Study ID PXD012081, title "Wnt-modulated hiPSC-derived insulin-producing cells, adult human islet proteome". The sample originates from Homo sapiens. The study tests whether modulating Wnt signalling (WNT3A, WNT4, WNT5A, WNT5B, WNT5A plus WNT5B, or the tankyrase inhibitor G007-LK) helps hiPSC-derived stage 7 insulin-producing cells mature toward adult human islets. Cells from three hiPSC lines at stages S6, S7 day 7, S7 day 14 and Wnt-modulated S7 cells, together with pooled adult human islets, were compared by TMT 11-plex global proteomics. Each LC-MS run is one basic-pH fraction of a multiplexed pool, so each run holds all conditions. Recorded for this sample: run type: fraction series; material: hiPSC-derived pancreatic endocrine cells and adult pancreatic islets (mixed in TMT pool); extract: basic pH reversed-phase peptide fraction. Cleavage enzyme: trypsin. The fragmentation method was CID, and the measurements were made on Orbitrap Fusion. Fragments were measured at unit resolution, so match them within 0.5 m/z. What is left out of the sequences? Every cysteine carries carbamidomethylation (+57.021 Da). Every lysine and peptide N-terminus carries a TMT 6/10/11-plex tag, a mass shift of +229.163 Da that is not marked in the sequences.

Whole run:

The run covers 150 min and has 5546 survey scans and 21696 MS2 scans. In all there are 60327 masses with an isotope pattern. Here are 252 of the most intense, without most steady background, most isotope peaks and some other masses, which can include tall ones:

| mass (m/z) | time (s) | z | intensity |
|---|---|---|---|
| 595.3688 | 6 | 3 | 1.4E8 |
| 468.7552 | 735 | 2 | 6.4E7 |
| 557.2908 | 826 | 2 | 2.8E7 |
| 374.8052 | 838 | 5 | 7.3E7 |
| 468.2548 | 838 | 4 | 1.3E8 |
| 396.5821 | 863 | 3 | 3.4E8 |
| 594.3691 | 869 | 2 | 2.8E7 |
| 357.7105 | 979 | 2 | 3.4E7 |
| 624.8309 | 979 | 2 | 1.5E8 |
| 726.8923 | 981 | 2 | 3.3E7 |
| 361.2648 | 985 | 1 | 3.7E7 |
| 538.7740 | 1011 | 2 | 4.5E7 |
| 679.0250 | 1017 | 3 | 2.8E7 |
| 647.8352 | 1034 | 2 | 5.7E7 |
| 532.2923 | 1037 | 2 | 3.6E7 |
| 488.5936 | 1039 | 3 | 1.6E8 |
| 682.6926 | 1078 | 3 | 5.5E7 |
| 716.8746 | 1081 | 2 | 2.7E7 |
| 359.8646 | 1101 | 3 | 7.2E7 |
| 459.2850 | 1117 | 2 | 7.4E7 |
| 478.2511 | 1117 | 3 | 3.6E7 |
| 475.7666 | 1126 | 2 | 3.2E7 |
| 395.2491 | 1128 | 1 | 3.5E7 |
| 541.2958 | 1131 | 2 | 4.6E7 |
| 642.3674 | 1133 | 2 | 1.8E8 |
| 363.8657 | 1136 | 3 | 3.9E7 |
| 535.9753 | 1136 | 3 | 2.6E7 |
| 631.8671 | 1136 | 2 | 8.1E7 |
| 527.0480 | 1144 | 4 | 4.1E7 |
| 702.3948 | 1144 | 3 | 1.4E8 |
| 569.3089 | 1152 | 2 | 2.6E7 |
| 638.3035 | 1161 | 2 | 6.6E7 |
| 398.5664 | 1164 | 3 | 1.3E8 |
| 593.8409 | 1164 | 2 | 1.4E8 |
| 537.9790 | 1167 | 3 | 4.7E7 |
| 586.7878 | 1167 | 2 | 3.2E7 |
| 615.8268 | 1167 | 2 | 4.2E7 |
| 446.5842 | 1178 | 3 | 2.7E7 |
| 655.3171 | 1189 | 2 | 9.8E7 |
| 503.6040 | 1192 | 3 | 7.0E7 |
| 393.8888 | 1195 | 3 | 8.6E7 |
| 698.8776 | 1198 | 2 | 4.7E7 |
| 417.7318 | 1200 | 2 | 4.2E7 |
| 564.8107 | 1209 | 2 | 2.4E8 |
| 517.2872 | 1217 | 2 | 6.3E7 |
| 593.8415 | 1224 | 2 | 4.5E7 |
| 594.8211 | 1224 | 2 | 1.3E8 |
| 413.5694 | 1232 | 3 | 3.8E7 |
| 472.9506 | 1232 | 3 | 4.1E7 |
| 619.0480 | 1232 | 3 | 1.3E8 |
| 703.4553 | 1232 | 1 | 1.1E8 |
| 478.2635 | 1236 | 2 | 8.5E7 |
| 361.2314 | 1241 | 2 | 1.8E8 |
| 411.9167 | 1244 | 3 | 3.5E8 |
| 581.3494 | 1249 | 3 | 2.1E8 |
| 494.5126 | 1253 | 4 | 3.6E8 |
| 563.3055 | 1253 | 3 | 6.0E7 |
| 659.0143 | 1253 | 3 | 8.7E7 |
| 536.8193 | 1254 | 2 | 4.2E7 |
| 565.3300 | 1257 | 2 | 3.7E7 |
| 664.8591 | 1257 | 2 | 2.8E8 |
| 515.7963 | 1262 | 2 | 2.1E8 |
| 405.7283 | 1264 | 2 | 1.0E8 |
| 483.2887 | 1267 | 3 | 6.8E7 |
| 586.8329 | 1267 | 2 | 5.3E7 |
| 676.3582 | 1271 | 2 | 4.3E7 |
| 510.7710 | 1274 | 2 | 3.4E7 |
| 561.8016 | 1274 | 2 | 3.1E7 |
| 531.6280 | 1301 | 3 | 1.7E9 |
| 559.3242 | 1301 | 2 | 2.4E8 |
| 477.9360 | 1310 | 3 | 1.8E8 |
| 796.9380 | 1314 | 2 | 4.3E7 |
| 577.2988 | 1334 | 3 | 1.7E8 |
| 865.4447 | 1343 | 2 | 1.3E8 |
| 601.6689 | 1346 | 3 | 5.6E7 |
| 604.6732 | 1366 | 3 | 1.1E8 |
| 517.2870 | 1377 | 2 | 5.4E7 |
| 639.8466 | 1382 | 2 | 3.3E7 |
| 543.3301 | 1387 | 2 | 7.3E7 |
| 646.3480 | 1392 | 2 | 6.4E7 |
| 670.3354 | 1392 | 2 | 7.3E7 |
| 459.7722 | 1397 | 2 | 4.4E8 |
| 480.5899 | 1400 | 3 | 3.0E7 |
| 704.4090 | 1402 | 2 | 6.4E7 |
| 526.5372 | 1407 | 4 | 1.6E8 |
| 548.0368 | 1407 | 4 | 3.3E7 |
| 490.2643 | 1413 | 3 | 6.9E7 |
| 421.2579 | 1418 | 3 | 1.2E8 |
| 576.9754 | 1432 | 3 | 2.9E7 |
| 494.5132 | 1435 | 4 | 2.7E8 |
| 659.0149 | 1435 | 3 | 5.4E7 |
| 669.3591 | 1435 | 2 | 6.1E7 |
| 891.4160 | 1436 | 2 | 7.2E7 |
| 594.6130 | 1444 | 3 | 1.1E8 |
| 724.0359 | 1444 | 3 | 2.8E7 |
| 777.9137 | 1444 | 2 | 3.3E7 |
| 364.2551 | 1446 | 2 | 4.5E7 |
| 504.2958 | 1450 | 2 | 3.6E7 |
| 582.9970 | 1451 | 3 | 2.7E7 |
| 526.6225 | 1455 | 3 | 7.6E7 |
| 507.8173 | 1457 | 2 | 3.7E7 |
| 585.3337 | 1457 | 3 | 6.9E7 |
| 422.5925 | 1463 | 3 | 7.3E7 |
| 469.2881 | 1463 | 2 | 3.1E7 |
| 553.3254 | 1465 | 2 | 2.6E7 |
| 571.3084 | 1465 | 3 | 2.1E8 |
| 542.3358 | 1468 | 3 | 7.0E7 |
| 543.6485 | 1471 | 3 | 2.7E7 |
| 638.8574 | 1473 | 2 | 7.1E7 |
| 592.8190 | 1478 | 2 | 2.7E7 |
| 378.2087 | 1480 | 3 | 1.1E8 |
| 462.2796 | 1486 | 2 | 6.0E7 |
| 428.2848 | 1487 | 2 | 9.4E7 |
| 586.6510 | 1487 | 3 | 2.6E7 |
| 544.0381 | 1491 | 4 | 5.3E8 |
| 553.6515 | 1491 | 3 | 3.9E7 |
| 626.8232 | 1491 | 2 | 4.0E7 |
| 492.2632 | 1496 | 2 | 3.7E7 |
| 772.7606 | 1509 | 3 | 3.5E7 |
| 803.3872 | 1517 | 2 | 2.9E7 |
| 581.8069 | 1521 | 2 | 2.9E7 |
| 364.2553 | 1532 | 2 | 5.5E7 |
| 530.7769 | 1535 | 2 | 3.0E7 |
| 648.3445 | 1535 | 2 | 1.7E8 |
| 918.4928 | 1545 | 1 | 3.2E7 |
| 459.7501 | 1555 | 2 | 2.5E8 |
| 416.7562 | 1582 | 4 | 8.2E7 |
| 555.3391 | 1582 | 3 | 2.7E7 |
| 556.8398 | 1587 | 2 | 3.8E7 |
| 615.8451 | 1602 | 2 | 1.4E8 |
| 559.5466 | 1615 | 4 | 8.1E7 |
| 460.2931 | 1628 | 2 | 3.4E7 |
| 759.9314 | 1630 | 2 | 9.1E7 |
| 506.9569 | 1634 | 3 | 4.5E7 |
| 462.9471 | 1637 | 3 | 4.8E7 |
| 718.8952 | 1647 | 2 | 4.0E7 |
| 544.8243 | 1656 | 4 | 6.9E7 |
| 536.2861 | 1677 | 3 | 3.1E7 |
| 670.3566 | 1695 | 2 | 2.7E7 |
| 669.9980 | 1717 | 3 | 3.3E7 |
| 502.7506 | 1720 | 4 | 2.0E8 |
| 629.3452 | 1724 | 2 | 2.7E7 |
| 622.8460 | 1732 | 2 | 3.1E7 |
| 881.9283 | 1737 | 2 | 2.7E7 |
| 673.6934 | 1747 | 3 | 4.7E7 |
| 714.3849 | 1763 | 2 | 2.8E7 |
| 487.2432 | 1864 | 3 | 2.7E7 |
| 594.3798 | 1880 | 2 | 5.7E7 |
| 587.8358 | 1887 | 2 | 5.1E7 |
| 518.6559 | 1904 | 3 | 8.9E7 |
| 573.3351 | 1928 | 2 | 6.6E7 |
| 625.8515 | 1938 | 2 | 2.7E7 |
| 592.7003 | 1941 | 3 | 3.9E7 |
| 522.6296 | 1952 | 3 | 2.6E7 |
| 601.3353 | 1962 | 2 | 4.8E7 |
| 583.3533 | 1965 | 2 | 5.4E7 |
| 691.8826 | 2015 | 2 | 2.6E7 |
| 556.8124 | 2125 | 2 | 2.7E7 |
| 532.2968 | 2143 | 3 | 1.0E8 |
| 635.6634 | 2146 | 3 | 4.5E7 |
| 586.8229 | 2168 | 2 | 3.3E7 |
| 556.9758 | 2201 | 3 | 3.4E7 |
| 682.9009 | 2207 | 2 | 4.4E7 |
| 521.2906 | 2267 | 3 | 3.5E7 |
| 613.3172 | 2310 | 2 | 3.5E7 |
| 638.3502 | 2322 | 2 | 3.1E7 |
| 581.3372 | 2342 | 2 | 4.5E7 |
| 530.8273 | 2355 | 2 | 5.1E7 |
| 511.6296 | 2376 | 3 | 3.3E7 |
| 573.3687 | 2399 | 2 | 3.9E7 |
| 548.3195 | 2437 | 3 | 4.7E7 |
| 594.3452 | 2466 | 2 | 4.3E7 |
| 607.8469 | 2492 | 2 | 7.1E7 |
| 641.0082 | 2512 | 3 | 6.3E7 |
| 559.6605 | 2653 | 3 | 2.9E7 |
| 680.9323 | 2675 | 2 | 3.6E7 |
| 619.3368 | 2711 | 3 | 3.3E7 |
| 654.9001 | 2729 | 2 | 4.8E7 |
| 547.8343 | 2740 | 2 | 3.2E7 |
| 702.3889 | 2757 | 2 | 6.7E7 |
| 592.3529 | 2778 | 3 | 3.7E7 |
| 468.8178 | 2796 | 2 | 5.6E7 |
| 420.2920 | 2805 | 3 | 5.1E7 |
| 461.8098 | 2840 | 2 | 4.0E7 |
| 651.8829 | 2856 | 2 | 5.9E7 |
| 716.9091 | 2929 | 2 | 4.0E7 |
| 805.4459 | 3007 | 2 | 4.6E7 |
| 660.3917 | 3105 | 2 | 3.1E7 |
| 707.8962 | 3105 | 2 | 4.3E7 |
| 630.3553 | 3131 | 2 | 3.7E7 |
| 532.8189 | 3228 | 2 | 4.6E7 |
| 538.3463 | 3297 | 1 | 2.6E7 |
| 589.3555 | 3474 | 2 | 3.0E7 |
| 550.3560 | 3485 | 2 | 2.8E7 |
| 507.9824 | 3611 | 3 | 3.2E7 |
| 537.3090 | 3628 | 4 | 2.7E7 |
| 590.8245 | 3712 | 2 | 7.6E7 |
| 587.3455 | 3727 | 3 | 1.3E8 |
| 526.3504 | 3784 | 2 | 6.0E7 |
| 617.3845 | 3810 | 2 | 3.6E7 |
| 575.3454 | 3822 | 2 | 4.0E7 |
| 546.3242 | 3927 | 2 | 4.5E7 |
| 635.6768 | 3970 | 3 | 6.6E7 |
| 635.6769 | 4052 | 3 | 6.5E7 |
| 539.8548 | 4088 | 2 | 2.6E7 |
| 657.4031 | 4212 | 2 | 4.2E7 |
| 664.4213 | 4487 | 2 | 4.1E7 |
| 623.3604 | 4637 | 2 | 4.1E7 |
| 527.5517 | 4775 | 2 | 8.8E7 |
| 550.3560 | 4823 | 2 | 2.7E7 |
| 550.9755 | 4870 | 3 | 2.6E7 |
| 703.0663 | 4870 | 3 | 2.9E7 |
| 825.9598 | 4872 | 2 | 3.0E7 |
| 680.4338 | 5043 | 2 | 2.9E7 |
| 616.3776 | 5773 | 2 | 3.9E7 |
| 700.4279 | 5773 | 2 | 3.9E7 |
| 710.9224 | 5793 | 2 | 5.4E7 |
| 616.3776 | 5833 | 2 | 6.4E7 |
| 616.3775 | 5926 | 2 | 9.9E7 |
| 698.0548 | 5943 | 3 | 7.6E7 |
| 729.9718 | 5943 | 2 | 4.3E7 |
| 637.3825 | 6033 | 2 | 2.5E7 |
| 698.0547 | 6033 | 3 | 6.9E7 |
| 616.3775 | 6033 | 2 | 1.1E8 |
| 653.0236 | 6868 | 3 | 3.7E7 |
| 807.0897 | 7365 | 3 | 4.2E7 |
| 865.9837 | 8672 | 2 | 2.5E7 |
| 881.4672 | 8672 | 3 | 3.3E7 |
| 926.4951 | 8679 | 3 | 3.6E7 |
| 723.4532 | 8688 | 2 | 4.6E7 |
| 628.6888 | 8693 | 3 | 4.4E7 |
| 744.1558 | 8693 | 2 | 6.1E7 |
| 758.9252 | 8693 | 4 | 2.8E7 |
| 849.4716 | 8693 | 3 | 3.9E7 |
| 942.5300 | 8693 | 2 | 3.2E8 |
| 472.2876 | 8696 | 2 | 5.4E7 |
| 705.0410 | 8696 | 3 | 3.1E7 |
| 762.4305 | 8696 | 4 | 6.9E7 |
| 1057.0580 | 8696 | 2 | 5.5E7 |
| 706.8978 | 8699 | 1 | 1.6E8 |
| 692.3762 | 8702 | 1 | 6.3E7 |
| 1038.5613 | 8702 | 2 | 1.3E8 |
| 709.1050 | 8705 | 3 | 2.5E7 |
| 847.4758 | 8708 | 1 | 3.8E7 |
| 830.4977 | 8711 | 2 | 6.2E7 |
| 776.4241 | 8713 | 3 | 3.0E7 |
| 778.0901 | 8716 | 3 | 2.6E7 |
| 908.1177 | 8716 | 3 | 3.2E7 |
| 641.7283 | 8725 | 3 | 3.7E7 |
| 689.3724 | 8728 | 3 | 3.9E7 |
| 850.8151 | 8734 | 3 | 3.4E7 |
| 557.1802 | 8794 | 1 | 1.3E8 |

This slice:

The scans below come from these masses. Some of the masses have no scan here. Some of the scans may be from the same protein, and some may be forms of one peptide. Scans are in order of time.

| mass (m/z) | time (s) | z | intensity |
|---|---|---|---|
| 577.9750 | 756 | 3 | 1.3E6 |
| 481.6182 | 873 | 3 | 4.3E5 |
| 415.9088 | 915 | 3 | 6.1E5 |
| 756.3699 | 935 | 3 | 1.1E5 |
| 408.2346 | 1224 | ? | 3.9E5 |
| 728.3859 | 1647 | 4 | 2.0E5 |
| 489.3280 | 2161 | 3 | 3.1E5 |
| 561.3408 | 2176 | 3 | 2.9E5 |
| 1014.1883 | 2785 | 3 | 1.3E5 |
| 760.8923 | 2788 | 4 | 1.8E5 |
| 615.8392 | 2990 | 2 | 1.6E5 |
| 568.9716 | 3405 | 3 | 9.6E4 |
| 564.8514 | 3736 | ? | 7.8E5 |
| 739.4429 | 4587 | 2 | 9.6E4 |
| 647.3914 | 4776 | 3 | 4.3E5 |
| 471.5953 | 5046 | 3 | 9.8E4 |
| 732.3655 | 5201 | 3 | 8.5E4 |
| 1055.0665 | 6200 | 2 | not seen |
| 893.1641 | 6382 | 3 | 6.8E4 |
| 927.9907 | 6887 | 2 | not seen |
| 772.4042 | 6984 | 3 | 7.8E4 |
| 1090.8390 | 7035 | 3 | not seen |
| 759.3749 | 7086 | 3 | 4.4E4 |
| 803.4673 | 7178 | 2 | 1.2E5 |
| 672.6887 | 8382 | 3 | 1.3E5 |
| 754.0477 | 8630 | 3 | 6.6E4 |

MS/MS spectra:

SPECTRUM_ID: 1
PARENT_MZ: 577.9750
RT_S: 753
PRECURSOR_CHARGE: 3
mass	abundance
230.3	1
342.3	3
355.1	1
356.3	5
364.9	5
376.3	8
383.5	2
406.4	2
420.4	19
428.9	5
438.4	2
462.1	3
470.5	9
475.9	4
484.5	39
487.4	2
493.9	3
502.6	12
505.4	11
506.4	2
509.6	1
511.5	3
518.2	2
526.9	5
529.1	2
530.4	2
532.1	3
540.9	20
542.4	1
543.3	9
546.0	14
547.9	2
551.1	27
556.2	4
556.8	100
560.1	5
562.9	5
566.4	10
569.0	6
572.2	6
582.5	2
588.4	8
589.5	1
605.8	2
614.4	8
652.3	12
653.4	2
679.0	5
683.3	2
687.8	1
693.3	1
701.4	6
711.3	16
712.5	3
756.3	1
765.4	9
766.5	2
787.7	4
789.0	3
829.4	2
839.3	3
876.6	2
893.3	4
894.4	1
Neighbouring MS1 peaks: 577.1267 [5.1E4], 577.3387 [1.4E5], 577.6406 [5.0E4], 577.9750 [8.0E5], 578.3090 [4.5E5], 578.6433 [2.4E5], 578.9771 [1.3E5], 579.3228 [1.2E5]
Ions assigned: {"356.3": "b5^2", "376.3": "y1", "420.4": "b6^2", "484.5": "b7^2", "505.4": "y2", "506.4": "y2 iso1", "540.9": "b8^2", "614.4": "b9^2", "652.3": "y3", "653.4": "y3 iso1", "711.3": "b5", "712.5": "b5 iso1", "765.4": "y4", "766.5": "y4 iso1", "839.3": "b6"}
Possible peptides:
#1 EGGTHQQLM(ox)EK (confident, 99%)
Protein: Antigen peptide transporter 1 (TAP1, Q03518)

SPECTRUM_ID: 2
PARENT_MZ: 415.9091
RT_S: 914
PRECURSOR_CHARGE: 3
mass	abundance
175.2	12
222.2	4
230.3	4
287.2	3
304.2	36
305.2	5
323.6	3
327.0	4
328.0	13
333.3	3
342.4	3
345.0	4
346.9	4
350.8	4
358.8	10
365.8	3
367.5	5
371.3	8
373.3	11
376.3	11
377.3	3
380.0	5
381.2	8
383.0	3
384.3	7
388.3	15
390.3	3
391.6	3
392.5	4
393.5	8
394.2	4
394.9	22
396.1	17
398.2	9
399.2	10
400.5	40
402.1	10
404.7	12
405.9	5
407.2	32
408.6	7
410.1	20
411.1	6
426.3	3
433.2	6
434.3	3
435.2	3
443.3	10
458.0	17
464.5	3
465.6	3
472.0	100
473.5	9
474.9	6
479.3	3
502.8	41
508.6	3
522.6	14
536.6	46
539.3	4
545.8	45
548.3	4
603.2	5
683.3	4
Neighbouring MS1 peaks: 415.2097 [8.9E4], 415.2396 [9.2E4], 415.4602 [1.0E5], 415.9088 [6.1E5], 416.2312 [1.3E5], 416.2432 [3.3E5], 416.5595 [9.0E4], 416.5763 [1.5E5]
Ions assigned: {"175.2": "y1", "304.2": "y2", "402.1": "y7^2", "407.2": "b6^2", "410.1": "precursor-18^3", "433.2": "y3", "443.3": "b2", "472.0": "b7^2", "536.6": "b8^2"}
Possible peptides:
#1 GRLSGIEER (confident, 99%)
Protein: Spectrin beta chain, non-erythrocytic 1 (SPTBN1, Q01082)

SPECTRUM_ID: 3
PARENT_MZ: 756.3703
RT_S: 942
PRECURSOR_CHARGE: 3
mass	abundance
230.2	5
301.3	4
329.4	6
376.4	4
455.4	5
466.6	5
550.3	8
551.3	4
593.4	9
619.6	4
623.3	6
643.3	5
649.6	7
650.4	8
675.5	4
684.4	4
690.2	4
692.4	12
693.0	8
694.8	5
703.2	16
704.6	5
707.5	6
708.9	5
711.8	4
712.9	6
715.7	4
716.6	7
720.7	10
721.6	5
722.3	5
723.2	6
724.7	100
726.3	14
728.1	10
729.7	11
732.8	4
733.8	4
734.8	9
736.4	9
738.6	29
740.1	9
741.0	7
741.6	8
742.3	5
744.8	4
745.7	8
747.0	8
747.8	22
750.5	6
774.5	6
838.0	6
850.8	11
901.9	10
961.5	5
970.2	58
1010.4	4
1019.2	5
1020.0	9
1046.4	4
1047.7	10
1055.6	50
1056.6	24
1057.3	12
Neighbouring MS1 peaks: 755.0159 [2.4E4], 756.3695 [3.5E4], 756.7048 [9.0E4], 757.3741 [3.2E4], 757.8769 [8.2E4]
Ions assigned: {"301.3": "a1", "329.4": "b1", "376.4": "y1", "593.4": "y3", "722.3": "y4", "729.7": "b10^2", "838.0": "b12^2", "850.8": "y12^2", "970.2": "y14^2"}
Possible peptides:
#1 VHTGERPYECSECGK (confident, 99%)
Protein: Zinc finger protein 134 (ZNF134, P52741) (or a close relative)

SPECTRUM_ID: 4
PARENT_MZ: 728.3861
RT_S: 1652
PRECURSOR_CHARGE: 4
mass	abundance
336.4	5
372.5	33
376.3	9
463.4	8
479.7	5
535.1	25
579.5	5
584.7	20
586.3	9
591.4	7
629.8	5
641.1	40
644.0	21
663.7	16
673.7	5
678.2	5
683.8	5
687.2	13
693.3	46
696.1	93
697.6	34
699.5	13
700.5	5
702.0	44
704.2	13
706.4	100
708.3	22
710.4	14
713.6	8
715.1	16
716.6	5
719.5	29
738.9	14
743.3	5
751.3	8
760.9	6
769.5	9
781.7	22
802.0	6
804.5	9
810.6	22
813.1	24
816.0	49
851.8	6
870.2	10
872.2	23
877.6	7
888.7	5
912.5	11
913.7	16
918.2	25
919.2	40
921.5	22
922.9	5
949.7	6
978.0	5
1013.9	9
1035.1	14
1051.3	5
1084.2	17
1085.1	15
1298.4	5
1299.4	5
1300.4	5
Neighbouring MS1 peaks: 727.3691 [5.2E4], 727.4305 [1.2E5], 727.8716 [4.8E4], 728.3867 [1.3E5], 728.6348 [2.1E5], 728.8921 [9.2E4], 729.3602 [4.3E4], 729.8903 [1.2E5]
Ions assigned: {"372.5": "b4^2", "376.3": "y1", "584.7": "y9^2", "586.3": "y3-18", "641.1": "y10^2", "644.0": "b11^2", "687.2": "b12^2", "699.5": "b18^3", "743.3": "b4", "751.3": "b13^2", "769.5": "y12^2", "813.1": "y13^2", "816.0": "b14^2", "851.8": "y23^3", "872.2": "b15^2", "877.6": "y14^2", "949.7": "y16^2", "978.0": "y17^2", "1035.1": "y19^2"}
Possible peptides:
#1 QRNDVGGGGSESQELVPRPGGNNK (confident, 99%)
Protein: Smad nuclear-interacting protein 1 (SNIP1, Q8TAD8)

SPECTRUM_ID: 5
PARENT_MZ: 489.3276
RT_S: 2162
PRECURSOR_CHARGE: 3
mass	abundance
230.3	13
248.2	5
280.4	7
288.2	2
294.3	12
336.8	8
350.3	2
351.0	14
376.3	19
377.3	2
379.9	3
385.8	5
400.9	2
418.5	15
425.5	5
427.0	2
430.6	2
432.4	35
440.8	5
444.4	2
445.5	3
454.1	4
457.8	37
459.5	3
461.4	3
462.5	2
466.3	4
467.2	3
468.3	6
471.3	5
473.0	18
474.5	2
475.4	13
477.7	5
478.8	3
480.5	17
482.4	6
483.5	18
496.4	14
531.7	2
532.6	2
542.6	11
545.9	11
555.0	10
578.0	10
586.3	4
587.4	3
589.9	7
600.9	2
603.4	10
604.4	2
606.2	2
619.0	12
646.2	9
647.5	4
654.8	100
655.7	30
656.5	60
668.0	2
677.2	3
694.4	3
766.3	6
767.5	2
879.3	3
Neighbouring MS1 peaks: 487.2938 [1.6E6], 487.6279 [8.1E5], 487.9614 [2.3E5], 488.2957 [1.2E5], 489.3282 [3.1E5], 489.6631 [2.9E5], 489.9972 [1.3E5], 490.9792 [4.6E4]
Ions assigned: {"294.3": "b1^2", "376.3": "y1", "377.3": "y1 iso1", "475.4": "y2", "483.5": "precursor-18^3", "496.4": "b5^2", "545.9": "b6^2", "656.5": "b2-18"}
Possible peptides:
#1 KSFLGVK (possible, 60%)
#2 KSFIGVK (unlikely, 15%)
#3 other (unlikely, 25%)
Protein: Paired amphipathic helix protein Sin3b (SIN3B, O75182) (or a close relative), if the peptide is right

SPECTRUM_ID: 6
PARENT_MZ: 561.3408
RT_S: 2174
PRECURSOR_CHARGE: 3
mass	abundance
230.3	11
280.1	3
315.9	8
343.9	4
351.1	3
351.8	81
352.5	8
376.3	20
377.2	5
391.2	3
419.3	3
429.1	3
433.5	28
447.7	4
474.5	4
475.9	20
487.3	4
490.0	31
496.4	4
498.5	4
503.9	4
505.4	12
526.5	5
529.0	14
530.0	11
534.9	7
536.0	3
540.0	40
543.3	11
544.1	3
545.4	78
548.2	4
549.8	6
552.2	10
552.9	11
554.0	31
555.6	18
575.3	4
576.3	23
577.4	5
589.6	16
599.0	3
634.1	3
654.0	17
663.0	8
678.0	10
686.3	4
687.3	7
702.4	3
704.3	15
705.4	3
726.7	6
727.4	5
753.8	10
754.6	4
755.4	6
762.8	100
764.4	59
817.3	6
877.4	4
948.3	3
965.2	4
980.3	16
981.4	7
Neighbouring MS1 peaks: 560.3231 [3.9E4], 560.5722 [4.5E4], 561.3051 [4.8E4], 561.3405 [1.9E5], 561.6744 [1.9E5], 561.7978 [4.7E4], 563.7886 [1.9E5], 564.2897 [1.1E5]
Ions assigned: {"351.8": "b2^2", "376.3": "y1", "377.2": "y1 iso1", "433.5": "b3^2", "487.3": "y2-18", "490.0": "b4^2", "505.4": "y2", "548.2": "y7^2", "554.0": "b5^2", "555.6": "precursor-18^3", "576.3": "y3", "577.4": "y3 iso1", "589.6": "b6^2", "654.0": "b7^2", "702.4": "b2", "704.3": "y4", "705.4": "y4 iso1", "817.3": "y5"}
Possible peptides:
#1 KDYLQAEK (confident, 99%)
Protein: Superkiller complex protein 3 (SKIC3, Q6PGP7)

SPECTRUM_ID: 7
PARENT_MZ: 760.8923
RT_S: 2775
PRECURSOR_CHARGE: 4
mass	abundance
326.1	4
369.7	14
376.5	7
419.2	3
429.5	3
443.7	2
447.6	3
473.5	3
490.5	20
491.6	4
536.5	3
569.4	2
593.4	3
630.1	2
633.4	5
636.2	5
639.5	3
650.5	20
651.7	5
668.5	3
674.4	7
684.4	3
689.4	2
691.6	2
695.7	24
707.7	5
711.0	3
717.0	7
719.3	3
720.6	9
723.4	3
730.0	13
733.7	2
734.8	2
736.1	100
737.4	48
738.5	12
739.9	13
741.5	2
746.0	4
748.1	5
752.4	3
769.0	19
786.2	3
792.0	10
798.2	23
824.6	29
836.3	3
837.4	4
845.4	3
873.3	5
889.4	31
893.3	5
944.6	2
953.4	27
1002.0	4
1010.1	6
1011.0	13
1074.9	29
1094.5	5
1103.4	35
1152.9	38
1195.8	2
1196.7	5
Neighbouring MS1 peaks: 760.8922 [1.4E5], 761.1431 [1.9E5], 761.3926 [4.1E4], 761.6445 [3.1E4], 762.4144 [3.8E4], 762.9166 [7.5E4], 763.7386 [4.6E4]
Ions assigned: {"376.5": "y1", "429.5": "b2", "473.5": "y2-17", "490.5": "y2", "491.6": "y2 iso1", "639.5": "b4", "650.5": "y3", "695.7": "b8^2", "720.6": "y4-17", "737.4": "y4", "738.5": "y4 iso1", "824.6": "b10^2", "889.4": "b11^2", "953.4": "b12^2", "1011.0": "b13^2", "1074.9": "b14^2", "1103.4": "b15^2", "1152.9": "b16^2"}
Possible peptides:
#1 QAPLTYEKEEEQDQGVSCNK (confident, 99%)
Protein: AT-rich interactive domain-containing protein 1A (ARID1A, O14497)

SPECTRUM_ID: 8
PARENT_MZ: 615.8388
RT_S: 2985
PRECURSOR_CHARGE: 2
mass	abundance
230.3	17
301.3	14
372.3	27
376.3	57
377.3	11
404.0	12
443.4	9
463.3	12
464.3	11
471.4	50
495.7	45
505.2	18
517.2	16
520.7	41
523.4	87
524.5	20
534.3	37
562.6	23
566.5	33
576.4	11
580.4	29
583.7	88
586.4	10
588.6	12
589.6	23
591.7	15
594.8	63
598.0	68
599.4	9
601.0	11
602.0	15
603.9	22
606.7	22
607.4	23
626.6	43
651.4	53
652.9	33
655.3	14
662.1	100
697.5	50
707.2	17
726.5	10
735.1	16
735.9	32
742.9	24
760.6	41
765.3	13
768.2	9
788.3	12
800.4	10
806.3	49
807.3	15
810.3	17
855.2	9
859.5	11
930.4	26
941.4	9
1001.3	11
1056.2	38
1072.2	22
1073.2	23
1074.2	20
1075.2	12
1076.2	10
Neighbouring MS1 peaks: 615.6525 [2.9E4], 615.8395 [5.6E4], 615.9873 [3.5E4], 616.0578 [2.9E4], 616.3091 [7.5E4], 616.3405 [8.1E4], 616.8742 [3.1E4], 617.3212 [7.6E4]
Ions assigned: {"301.3": "b1", "372.3": "b2", "443.4": "a3", "471.4": "b3", "517.2": "y4-17", "534.3": "y4", "697.5": "b5", "760.6": "y6", "810.3": "b6", "859.5": "y7", "930.4": "y8", "941.4": "b7"}
Possible peptides:
#1 AAVPEIMDR (confident, 99%)
Protein: Fatty acid CoA ligase Acsl3 (ACSL3, O95573) (or a close relative)

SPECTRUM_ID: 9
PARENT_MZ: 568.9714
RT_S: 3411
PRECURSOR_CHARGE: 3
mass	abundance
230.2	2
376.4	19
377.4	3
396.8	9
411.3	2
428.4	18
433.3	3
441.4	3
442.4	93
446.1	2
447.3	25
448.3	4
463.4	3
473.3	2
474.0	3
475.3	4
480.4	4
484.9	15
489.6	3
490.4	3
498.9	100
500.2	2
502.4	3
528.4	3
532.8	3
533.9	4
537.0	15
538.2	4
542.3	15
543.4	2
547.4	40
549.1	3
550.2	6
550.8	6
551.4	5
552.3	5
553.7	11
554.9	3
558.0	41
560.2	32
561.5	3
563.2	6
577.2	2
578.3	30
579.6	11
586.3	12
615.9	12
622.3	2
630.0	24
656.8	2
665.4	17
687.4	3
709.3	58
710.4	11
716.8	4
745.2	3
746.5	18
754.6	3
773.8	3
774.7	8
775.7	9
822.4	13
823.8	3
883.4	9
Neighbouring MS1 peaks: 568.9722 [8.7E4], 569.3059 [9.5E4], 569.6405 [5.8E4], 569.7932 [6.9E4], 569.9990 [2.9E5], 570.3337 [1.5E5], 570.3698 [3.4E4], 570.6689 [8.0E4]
Ions assigned: {"376.4": "y1", "377.4": "y1 iso1", "442.4": "b6^2", "447.3": "y2", "448.3": "y2 iso1", "480.4": "y6^2", "498.9": "b7^2", "560.2": "y7^2 or y3-18", "578.3": "y3", "586.3": "b4", "615.9": "y8-18^2", "630.0": "b9^2", "665.4": "b10^2", "709.3": "y4", "710.4": "y4 iso1", "746.5": "b5", "822.4": "y5", "883.4": "b6"}
Possible peptides:
#1 GLGECHLMMAK (confident, 99%)
Protein: Superkiller complex protein 3 (SKIC3, Q6PGP7)

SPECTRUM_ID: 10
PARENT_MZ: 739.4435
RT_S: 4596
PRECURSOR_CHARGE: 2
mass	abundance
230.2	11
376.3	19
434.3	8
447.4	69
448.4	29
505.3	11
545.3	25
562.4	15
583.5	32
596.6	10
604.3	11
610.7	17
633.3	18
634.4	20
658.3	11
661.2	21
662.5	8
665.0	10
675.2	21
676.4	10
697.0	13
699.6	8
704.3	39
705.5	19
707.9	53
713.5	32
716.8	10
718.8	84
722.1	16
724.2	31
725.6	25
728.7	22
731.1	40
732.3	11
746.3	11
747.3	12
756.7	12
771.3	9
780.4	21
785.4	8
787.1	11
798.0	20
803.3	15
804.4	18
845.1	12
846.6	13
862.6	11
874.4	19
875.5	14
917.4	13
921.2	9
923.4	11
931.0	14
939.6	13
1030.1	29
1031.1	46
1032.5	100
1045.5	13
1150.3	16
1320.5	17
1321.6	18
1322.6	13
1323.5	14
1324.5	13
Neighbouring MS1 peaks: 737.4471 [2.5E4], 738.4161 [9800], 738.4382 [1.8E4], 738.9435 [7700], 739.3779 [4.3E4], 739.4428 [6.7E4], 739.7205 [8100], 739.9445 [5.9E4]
Ions assigned: {"376.3": "y1", "434.3": "b2", "447.4": "y2", "505.3": "b3", "545.3": "y3-17", "562.4": "y3", "596.6": "y9^2", "633.3": "b4", "658.3": "y4-17", "675.2": "y4", "676.4": "y4 iso1", "732.3": "b5", "746.3": "y5", "785.4": "b6-18", "803.3": "b6"}
Possible peptides:
#1 GFAQVAIDAK (confident, 99%)
Protein: DGAT1/2-independent enzyme synthesizing storage lipids (TMEM68, Q96MH6)

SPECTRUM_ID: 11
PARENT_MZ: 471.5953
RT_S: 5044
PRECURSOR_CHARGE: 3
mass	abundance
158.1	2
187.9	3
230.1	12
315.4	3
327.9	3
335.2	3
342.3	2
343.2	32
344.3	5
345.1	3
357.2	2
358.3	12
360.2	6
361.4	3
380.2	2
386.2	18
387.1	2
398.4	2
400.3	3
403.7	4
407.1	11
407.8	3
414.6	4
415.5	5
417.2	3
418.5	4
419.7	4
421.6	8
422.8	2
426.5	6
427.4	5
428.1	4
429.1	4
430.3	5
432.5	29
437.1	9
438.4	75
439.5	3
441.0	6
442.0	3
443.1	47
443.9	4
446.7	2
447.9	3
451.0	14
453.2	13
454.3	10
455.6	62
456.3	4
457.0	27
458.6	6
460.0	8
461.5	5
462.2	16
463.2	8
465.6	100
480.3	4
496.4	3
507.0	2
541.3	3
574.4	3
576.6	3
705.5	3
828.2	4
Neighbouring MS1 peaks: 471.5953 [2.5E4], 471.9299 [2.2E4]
Ions assigned: -
Possible peptides: unassigned

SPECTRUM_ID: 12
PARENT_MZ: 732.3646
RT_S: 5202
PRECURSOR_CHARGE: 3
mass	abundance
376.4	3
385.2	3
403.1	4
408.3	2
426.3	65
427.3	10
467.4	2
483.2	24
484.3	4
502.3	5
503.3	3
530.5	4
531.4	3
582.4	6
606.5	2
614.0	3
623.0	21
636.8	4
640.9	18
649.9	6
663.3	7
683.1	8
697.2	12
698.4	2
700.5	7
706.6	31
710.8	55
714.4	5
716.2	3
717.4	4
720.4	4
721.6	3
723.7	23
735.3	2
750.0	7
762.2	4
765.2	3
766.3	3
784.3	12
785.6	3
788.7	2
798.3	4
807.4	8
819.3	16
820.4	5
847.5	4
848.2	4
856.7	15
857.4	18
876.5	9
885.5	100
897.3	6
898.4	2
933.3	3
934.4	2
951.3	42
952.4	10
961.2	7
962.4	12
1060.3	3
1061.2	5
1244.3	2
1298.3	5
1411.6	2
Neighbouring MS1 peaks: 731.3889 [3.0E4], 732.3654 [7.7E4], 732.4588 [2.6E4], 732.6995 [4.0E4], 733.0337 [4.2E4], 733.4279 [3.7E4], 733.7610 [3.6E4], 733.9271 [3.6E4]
Ions assigned: {"426.3": "y4", "427.3": "y4 iso1", "483.2": "y5", "484.3": "y5 iso1", "582.4": "y6", "606.5": "b3", "623.0": "y12^2", "640.9": "b9-18^2", "649.9": "b9^2", "697.2": "y7", "706.6": "b10^2", "735.3": "b4", "750.0": "b11^2", "766.3": "y8-18", "784.3": "y8", "807.4": "b12^2", "857.4": "b13^2", "876.5": "b14-18^2", "885.5": "b14^2", "951.3": "b6", "952.4": "b6 iso1", "1411.6": "b10"}
Possible peptides:
#1 FTQESEPSYISDVGPPGR (confident, 99%)
Protein: Nuclear pore complex protein Nup93 (NUP93, Q8N1F7)

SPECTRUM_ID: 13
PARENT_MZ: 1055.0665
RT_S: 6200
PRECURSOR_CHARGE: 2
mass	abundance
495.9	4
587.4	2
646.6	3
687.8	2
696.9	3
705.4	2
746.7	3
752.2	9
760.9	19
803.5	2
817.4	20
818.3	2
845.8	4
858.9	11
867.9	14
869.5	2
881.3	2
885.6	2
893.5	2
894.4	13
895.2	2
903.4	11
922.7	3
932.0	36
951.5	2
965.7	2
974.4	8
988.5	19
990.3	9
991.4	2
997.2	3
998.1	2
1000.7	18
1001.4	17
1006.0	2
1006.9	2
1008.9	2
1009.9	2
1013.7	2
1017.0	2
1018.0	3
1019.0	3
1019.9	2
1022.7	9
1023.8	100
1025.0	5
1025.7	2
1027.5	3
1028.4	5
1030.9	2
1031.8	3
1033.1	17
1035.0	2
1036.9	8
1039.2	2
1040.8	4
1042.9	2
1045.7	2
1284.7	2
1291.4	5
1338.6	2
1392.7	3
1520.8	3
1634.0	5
Ions assigned: {"760.9": "b10^2", "817.4": "b11^2", "858.9": "b12-18^2", "867.9": "b12^2", "894.4": "b13-18^2", "903.4": "b13^2", "932.0": "b14^2", "988.5": "b15^2", "990.3": "b5", "991.4": "b5 iso1", "1392.7": "b9", "1520.8": "b10", "1634.0": "b11"}
Possible peptides:
#1 KACGDSTLTQITAGLD (confident, 99%)
Protein: Guanine nucleotide-binding protein G(I)/G(S)/G(T) subunit beta-2 (GNB2, P62879)

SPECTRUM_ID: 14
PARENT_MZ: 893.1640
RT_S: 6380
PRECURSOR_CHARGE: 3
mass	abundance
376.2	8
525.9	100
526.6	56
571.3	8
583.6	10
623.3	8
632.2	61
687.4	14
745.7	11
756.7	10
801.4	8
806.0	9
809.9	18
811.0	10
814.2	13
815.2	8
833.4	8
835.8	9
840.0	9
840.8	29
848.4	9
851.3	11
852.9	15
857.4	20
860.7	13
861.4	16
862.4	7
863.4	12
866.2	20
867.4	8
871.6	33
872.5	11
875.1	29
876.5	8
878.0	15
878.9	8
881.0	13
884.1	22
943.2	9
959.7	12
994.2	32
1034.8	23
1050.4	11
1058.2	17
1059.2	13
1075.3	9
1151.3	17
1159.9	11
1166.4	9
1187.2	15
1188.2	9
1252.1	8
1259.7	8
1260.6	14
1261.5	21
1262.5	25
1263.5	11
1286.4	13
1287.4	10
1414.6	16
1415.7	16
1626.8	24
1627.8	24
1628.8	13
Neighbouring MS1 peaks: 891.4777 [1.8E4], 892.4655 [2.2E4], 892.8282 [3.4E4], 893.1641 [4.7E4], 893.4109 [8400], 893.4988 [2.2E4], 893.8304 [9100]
Ions assigned: {"376.2": "y1", "525.9": "y5^2", "571.3": "b3", "632.2": "y7^2", "745.7": "y9^2", "809.9": "y10^2", "814.2": "b5", "815.2": "b5 iso1", "833.4": "b13-18^2", "943.2": "b6", "1050.4": "y5", "1058.2": "b7", "1059.2": "b7 iso1", "1159.9": "y16^2", "1187.2": "b8", "1188.2": "b8 iso1", "1262.5": "y7", "1263.5": "y7 iso1", "1286.4": "b9", "1287.4": "b9 iso1", "1414.6": "b10", "1415.7": "b10 iso1"}
Possible peptides:
#1 EVLNEEDEVQPN(deam)GKIFK with an M+1 precursor (probable, 90%)
Protein: Fatty acid CoA ligase Acsl3 (ACSL3, O95573)

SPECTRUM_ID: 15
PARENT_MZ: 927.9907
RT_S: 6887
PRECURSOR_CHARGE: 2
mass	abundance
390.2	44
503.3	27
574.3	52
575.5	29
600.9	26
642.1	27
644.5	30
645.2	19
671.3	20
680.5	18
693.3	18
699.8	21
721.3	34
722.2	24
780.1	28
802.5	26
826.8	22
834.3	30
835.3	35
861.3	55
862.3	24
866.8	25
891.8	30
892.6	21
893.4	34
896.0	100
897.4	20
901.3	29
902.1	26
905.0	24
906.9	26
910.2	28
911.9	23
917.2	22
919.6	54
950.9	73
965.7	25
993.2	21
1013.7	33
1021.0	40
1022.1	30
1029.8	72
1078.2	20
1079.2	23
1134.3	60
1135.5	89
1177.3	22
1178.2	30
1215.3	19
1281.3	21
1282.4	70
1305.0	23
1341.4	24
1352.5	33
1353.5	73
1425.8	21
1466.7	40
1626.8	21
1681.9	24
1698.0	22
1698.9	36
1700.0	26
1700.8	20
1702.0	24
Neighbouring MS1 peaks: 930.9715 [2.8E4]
Ions assigned: {"390.2": "b1", "503.3": "b2", "574.3": "b3", "693.3": "a4", "721.3": "b4", "834.3": "y8", "919.6": "precursor-17^2", "1078.2": "b8", "1134.3": "y11", "1177.3": "b9", "1281.3": "y12", "1352.5": "y13"}
Possible peptides:
#1 CIAFGNEGVYVAAVR (confident, 99%)
Protein: WD repeat-containing protein 75 (WDR75, Q8IWA0)

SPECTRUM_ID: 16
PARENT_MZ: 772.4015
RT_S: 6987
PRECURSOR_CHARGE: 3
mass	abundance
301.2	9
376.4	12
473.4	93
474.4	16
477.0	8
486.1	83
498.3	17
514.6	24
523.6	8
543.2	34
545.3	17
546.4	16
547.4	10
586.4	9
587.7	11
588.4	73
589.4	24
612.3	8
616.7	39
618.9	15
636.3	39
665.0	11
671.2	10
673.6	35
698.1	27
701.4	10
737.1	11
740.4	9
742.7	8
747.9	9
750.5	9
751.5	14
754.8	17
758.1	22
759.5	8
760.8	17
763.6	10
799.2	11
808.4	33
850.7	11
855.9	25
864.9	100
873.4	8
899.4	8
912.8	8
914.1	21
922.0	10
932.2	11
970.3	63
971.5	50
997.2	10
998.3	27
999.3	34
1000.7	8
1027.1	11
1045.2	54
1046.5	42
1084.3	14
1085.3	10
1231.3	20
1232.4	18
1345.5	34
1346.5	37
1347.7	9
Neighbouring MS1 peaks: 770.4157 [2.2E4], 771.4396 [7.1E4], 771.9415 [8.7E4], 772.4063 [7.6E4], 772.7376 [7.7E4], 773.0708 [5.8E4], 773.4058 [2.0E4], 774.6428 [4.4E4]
Ions assigned: {"473.4": "y2", "474.4": "y2 iso1", "523.6": "b9^2", "588.4": "y3", "589.4": "y3 iso1", "616.7": "b10^2", "673.6": "b11^2", "701.4": "y4", "758.1": "y5", "808.4": "b14^2", "873.4": "y6", "912.8": "b16-18^2", "922.0": "b16^2", "932.2": "b8", "970.3": "y7", "971.5": "y7 iso1", "1045.2": "b9", "1084.3": "y8", "1085.3": "y8 iso1", "1231.3": "b10", "1232.4": "b10 iso1", "1345.5": "b11"}
Possible peptides:
#1 AVGESDGSIWNPDGIDPK (confident, 99%)
Protein: Glutamate dehydrogenase 2, mitochondrial (GLUD2, P49448) (or a close relative)

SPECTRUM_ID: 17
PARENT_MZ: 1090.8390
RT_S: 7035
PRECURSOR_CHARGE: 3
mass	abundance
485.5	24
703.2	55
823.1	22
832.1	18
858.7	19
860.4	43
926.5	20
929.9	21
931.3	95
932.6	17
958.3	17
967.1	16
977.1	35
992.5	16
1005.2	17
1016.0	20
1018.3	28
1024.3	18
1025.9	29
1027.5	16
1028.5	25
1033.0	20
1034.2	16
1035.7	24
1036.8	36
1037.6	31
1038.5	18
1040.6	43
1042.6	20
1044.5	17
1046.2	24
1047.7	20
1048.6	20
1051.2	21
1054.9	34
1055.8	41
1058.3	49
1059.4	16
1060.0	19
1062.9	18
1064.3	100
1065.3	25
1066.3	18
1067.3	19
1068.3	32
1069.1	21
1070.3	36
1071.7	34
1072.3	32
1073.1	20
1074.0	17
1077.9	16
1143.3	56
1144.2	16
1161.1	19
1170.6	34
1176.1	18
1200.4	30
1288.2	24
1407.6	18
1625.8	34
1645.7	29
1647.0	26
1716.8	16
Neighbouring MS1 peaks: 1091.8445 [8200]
Ions assigned: {"703.2": "y5", "823.1": "y13^2", "832.1": "y6", "858.7": "y14^2", "860.4": "b5", "926.5": "b16^2", "931.3": "b6", "977.1": "y26^3", "1028.5": "b7", "1035.7": "y18^2", "1055.8": "b18^2", "1064.3": "y19^2", "1143.3": "b8 or y9-18", "1170.6": "y21^2", "1200.4": "b9", "1407.6": "b12-18", "1625.8": "b14", "1645.7": "y13", "1716.8": "y14"}
Possible peptides:
#1 ILFQEAPN(deam)GPGAEAPEEEEEAEPYMHR (probable, 90%)
Protein: Serine/threonine-protein kinase TAO2 (TAOK2, Q9UL54)

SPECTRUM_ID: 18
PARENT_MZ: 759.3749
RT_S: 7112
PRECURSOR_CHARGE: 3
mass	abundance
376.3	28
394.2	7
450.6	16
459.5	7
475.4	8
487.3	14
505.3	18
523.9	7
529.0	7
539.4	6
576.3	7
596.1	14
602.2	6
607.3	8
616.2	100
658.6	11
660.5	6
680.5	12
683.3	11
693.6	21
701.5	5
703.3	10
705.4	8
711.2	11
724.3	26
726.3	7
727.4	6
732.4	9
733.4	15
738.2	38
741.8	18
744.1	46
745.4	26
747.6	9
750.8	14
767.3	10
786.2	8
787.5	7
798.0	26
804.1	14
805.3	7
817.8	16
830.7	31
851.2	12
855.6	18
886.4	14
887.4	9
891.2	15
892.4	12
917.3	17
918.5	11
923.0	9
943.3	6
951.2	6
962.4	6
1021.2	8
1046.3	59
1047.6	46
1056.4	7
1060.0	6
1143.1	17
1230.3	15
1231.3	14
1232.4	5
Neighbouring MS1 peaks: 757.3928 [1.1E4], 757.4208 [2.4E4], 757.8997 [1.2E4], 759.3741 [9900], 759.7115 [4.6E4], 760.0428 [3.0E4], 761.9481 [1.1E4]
Ions assigned: {"576.3": "y5", "616.2": "y11^2", "680.5": "y12^2", "693.6": "b10^2", "703.3": "b4", "744.1": "y7", "786.2": "b5-18", "787.5": "y14^2", "804.1": "b5", "851.2": "b13^2", "886.4": "b14^2", "891.2": "y8", "917.3": "b6", "918.5": "b6 iso1", "1046.3": "b7", "1230.3": "y11", "1231.3": "y11 iso1"}
Possible peptides:
#1 DMNLTLEPEIM(ox)PAATDNR (confident, 99%)
Protein: Aminoacylase-1 (ACY1, Q03154)

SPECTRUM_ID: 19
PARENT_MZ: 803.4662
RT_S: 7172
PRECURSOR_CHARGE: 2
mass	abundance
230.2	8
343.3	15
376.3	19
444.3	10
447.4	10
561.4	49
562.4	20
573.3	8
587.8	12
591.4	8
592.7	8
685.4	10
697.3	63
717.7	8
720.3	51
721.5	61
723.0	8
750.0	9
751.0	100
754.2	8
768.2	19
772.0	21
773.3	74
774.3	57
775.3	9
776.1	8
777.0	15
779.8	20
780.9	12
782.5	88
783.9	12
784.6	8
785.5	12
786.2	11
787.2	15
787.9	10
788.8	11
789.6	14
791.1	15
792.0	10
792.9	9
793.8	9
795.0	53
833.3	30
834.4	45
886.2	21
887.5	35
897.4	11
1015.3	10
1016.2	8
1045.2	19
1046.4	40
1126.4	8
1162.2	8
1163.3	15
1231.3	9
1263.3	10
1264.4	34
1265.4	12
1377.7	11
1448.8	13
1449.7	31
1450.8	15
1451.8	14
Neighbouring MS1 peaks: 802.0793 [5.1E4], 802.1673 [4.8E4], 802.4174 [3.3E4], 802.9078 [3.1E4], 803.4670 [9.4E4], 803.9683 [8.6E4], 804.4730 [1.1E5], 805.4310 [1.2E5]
Ions assigned: {"343.3": "b1", "376.3": "y1", "444.3": "b2", "447.4": "y2", "561.4": "y3", "562.4": "y3 iso1", "573.3": "b3-18", "591.4": "b3", "720.3": "b4", "773.3": "y5", "833.3": "b5", "886.2": "y6", "1015.3": "y7", "1263.3": "y9"}
Possible peptides:
#1 LTFELPDNAK (possible, 50%)
#2 ITFELPDNAK (possible, 50%)
Protein: Transmembrane emp24 domain-containing protein 3 (TMED3, Q9Y3Q3) (or a close relative)

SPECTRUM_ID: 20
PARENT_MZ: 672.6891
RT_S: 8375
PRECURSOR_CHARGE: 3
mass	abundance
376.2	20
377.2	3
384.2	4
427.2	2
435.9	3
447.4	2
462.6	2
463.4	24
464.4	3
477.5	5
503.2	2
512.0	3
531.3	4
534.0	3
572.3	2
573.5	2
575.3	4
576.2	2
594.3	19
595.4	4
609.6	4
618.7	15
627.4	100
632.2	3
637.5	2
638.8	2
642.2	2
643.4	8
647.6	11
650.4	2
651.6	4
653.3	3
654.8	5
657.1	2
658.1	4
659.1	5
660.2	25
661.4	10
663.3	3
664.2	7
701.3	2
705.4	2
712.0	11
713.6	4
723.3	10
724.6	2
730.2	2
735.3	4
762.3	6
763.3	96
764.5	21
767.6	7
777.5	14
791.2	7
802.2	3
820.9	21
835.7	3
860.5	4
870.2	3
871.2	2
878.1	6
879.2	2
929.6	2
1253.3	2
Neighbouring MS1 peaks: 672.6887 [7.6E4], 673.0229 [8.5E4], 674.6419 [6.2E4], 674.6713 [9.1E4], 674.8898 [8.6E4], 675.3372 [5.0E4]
Ions assigned: {"376.2": "y1", "377.2": "y1 iso1", "463.4": "y2", "464.4": "y2 iso1", "594.3": "y3", "595.4": "y3 iso1", "618.7": "y9-17^2 or y9-18^2", "627.4": "y9^2", "647.6": "b10^2", "664.2": "b4", "705.4": "y4-18", "712.0": "b11^2", "723.3": "y4", "763.3": "b5", "764.5": "b5 iso1", "777.5": "b12^2", "820.9": "b13^2", "860.5": "b6"}
Possible peptides:
#1 SLSFVPGNDFEMSK (confident, 99%)
Protein: AT-rich interactive domain-containing protein 1A (ARID1A, O14497)

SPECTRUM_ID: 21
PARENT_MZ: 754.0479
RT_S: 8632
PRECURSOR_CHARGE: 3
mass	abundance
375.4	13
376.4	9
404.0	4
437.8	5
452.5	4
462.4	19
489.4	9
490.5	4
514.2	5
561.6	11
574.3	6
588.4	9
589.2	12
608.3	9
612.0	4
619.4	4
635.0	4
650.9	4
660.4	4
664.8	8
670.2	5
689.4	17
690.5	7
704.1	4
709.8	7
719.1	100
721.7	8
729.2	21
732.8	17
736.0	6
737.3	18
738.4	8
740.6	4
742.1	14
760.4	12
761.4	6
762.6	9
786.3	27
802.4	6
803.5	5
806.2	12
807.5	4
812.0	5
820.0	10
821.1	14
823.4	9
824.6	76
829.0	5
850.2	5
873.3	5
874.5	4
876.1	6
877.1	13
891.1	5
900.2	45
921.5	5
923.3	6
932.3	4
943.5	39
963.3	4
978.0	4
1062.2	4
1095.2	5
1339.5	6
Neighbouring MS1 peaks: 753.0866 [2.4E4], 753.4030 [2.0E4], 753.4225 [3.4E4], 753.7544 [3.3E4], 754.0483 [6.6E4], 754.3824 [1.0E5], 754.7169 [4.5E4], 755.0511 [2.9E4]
Ions assigned: {"375.4": "y3", "462.4": "y4", "574.3": "b3", "612.0": "b9^2", "660.4": "b10-18^2", "689.4": "y6", "690.5": "y6 iso1", "719.1": "y13^2", "742.1": "b11-18^2", "760.4": "y7", "761.4": "y7 iso1", "762.6": "y14^2", "786.3": "b12^2", "824.6": "b5", "891.1": "b14-18^2", "900.2": "b14^2", "921.5": "b6", "943.5": "b15^2"}
Possible peptides:
#1 CIAYSPPFGDYAQVSSLR (confident, 99%)
Protein: Ribonucleoprotein PTB-binding 2 (RAVER2, Q9HCJ3)

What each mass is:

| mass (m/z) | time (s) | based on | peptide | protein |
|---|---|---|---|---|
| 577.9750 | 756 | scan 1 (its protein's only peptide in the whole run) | EGGTHQQLM(ox)EK | TAP1 (rests on one peptide) |
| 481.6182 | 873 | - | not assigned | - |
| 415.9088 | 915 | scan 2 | GRLSGIEER | SPTBN1 |
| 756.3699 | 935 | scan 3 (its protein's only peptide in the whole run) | VHTGERPYECSECGK | ZNF134 (or a close relative) (rests on one peptide) |
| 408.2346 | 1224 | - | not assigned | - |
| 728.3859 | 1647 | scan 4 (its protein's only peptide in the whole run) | QRNDVGGGGSESQELVPRPGGNNK | SNIP1 (rests on one peptide) |
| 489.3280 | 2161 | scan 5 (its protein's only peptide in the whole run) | KSFLGVK (uncertain) | SIN3B (or a close relative), if the peptide is right (rests on one peptide) |
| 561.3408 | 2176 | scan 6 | KDYLQAEK | SKIC3 |
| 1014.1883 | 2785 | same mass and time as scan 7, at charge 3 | QAPLTYEKEEEQDQGVSCNK | ARID1A |
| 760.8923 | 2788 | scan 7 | QAPLTYEKEEEQDQGVSCNK | ARID1A |
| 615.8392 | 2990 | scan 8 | AAVPEIMDR | ACSL3 (or a close relative) |
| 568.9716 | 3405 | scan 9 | GLGECHLMMAK | SKIC3 |
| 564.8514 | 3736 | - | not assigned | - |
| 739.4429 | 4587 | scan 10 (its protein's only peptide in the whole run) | GFAQVAIDAK | TMEM68 (rests on one peptide) |
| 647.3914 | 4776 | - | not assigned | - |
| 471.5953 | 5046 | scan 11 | not assigned | - |
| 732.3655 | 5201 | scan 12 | FTQESEPSYISDVGPPGR | NUP93 |
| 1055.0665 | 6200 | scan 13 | KACGDSTLTQITAGLD | GNB2 |
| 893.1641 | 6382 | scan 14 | EVLNEEDEVQPN(deam)GKIFK with an M+1 precursor | ACSL3 |
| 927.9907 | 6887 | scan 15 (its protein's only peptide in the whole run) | CIAFGNEGVYVAAVR | WDR75 (rests on one peptide) |
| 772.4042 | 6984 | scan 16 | AVGESDGSIWNPDGIDPK | GLUD2 (or a close relative) |
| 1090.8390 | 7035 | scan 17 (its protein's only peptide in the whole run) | ILFQEAPN(deam)GPGAEAPEEEEEAEPYMHR | TAOK2 (rests on one peptide) |
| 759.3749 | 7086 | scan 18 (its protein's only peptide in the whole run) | DMNLTLEPEIM(ox)PAATDNR | ACY1 (rests on one peptide) |
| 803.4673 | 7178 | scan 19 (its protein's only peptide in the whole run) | LTFELPDNAK (I or L uncertain) | TMED3 (or a close relative) (rests on one peptide) |
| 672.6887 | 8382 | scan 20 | SLSFVPGNDFEMSK | ARID1A |
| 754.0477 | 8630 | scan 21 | CIAYSPPFGDYAQVSSLR | RAVER2 |

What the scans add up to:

- Scans 6 and 9: 2 peptides of Superkiller complex protein 3 (SKIC3, Q6PGP7). These scans cover residues 434-441 and 671-681 of its 1564 residues.
- Scans 7 and 20: 2 peptides of AT-rich interactive domain-containing protein 1A (ARID1A, O14497). These scans cover residues 1990-2003 and 2026-2045 of its 2285 residues.
- Scans 8 and 14: 2 peptides of Fatty acid CoA ligase Acsl3 (ACSL3, O95573). These scans cover residues 109-125 and 381-389 of its 720 residues. 1 of the peptides could also come from a close relative.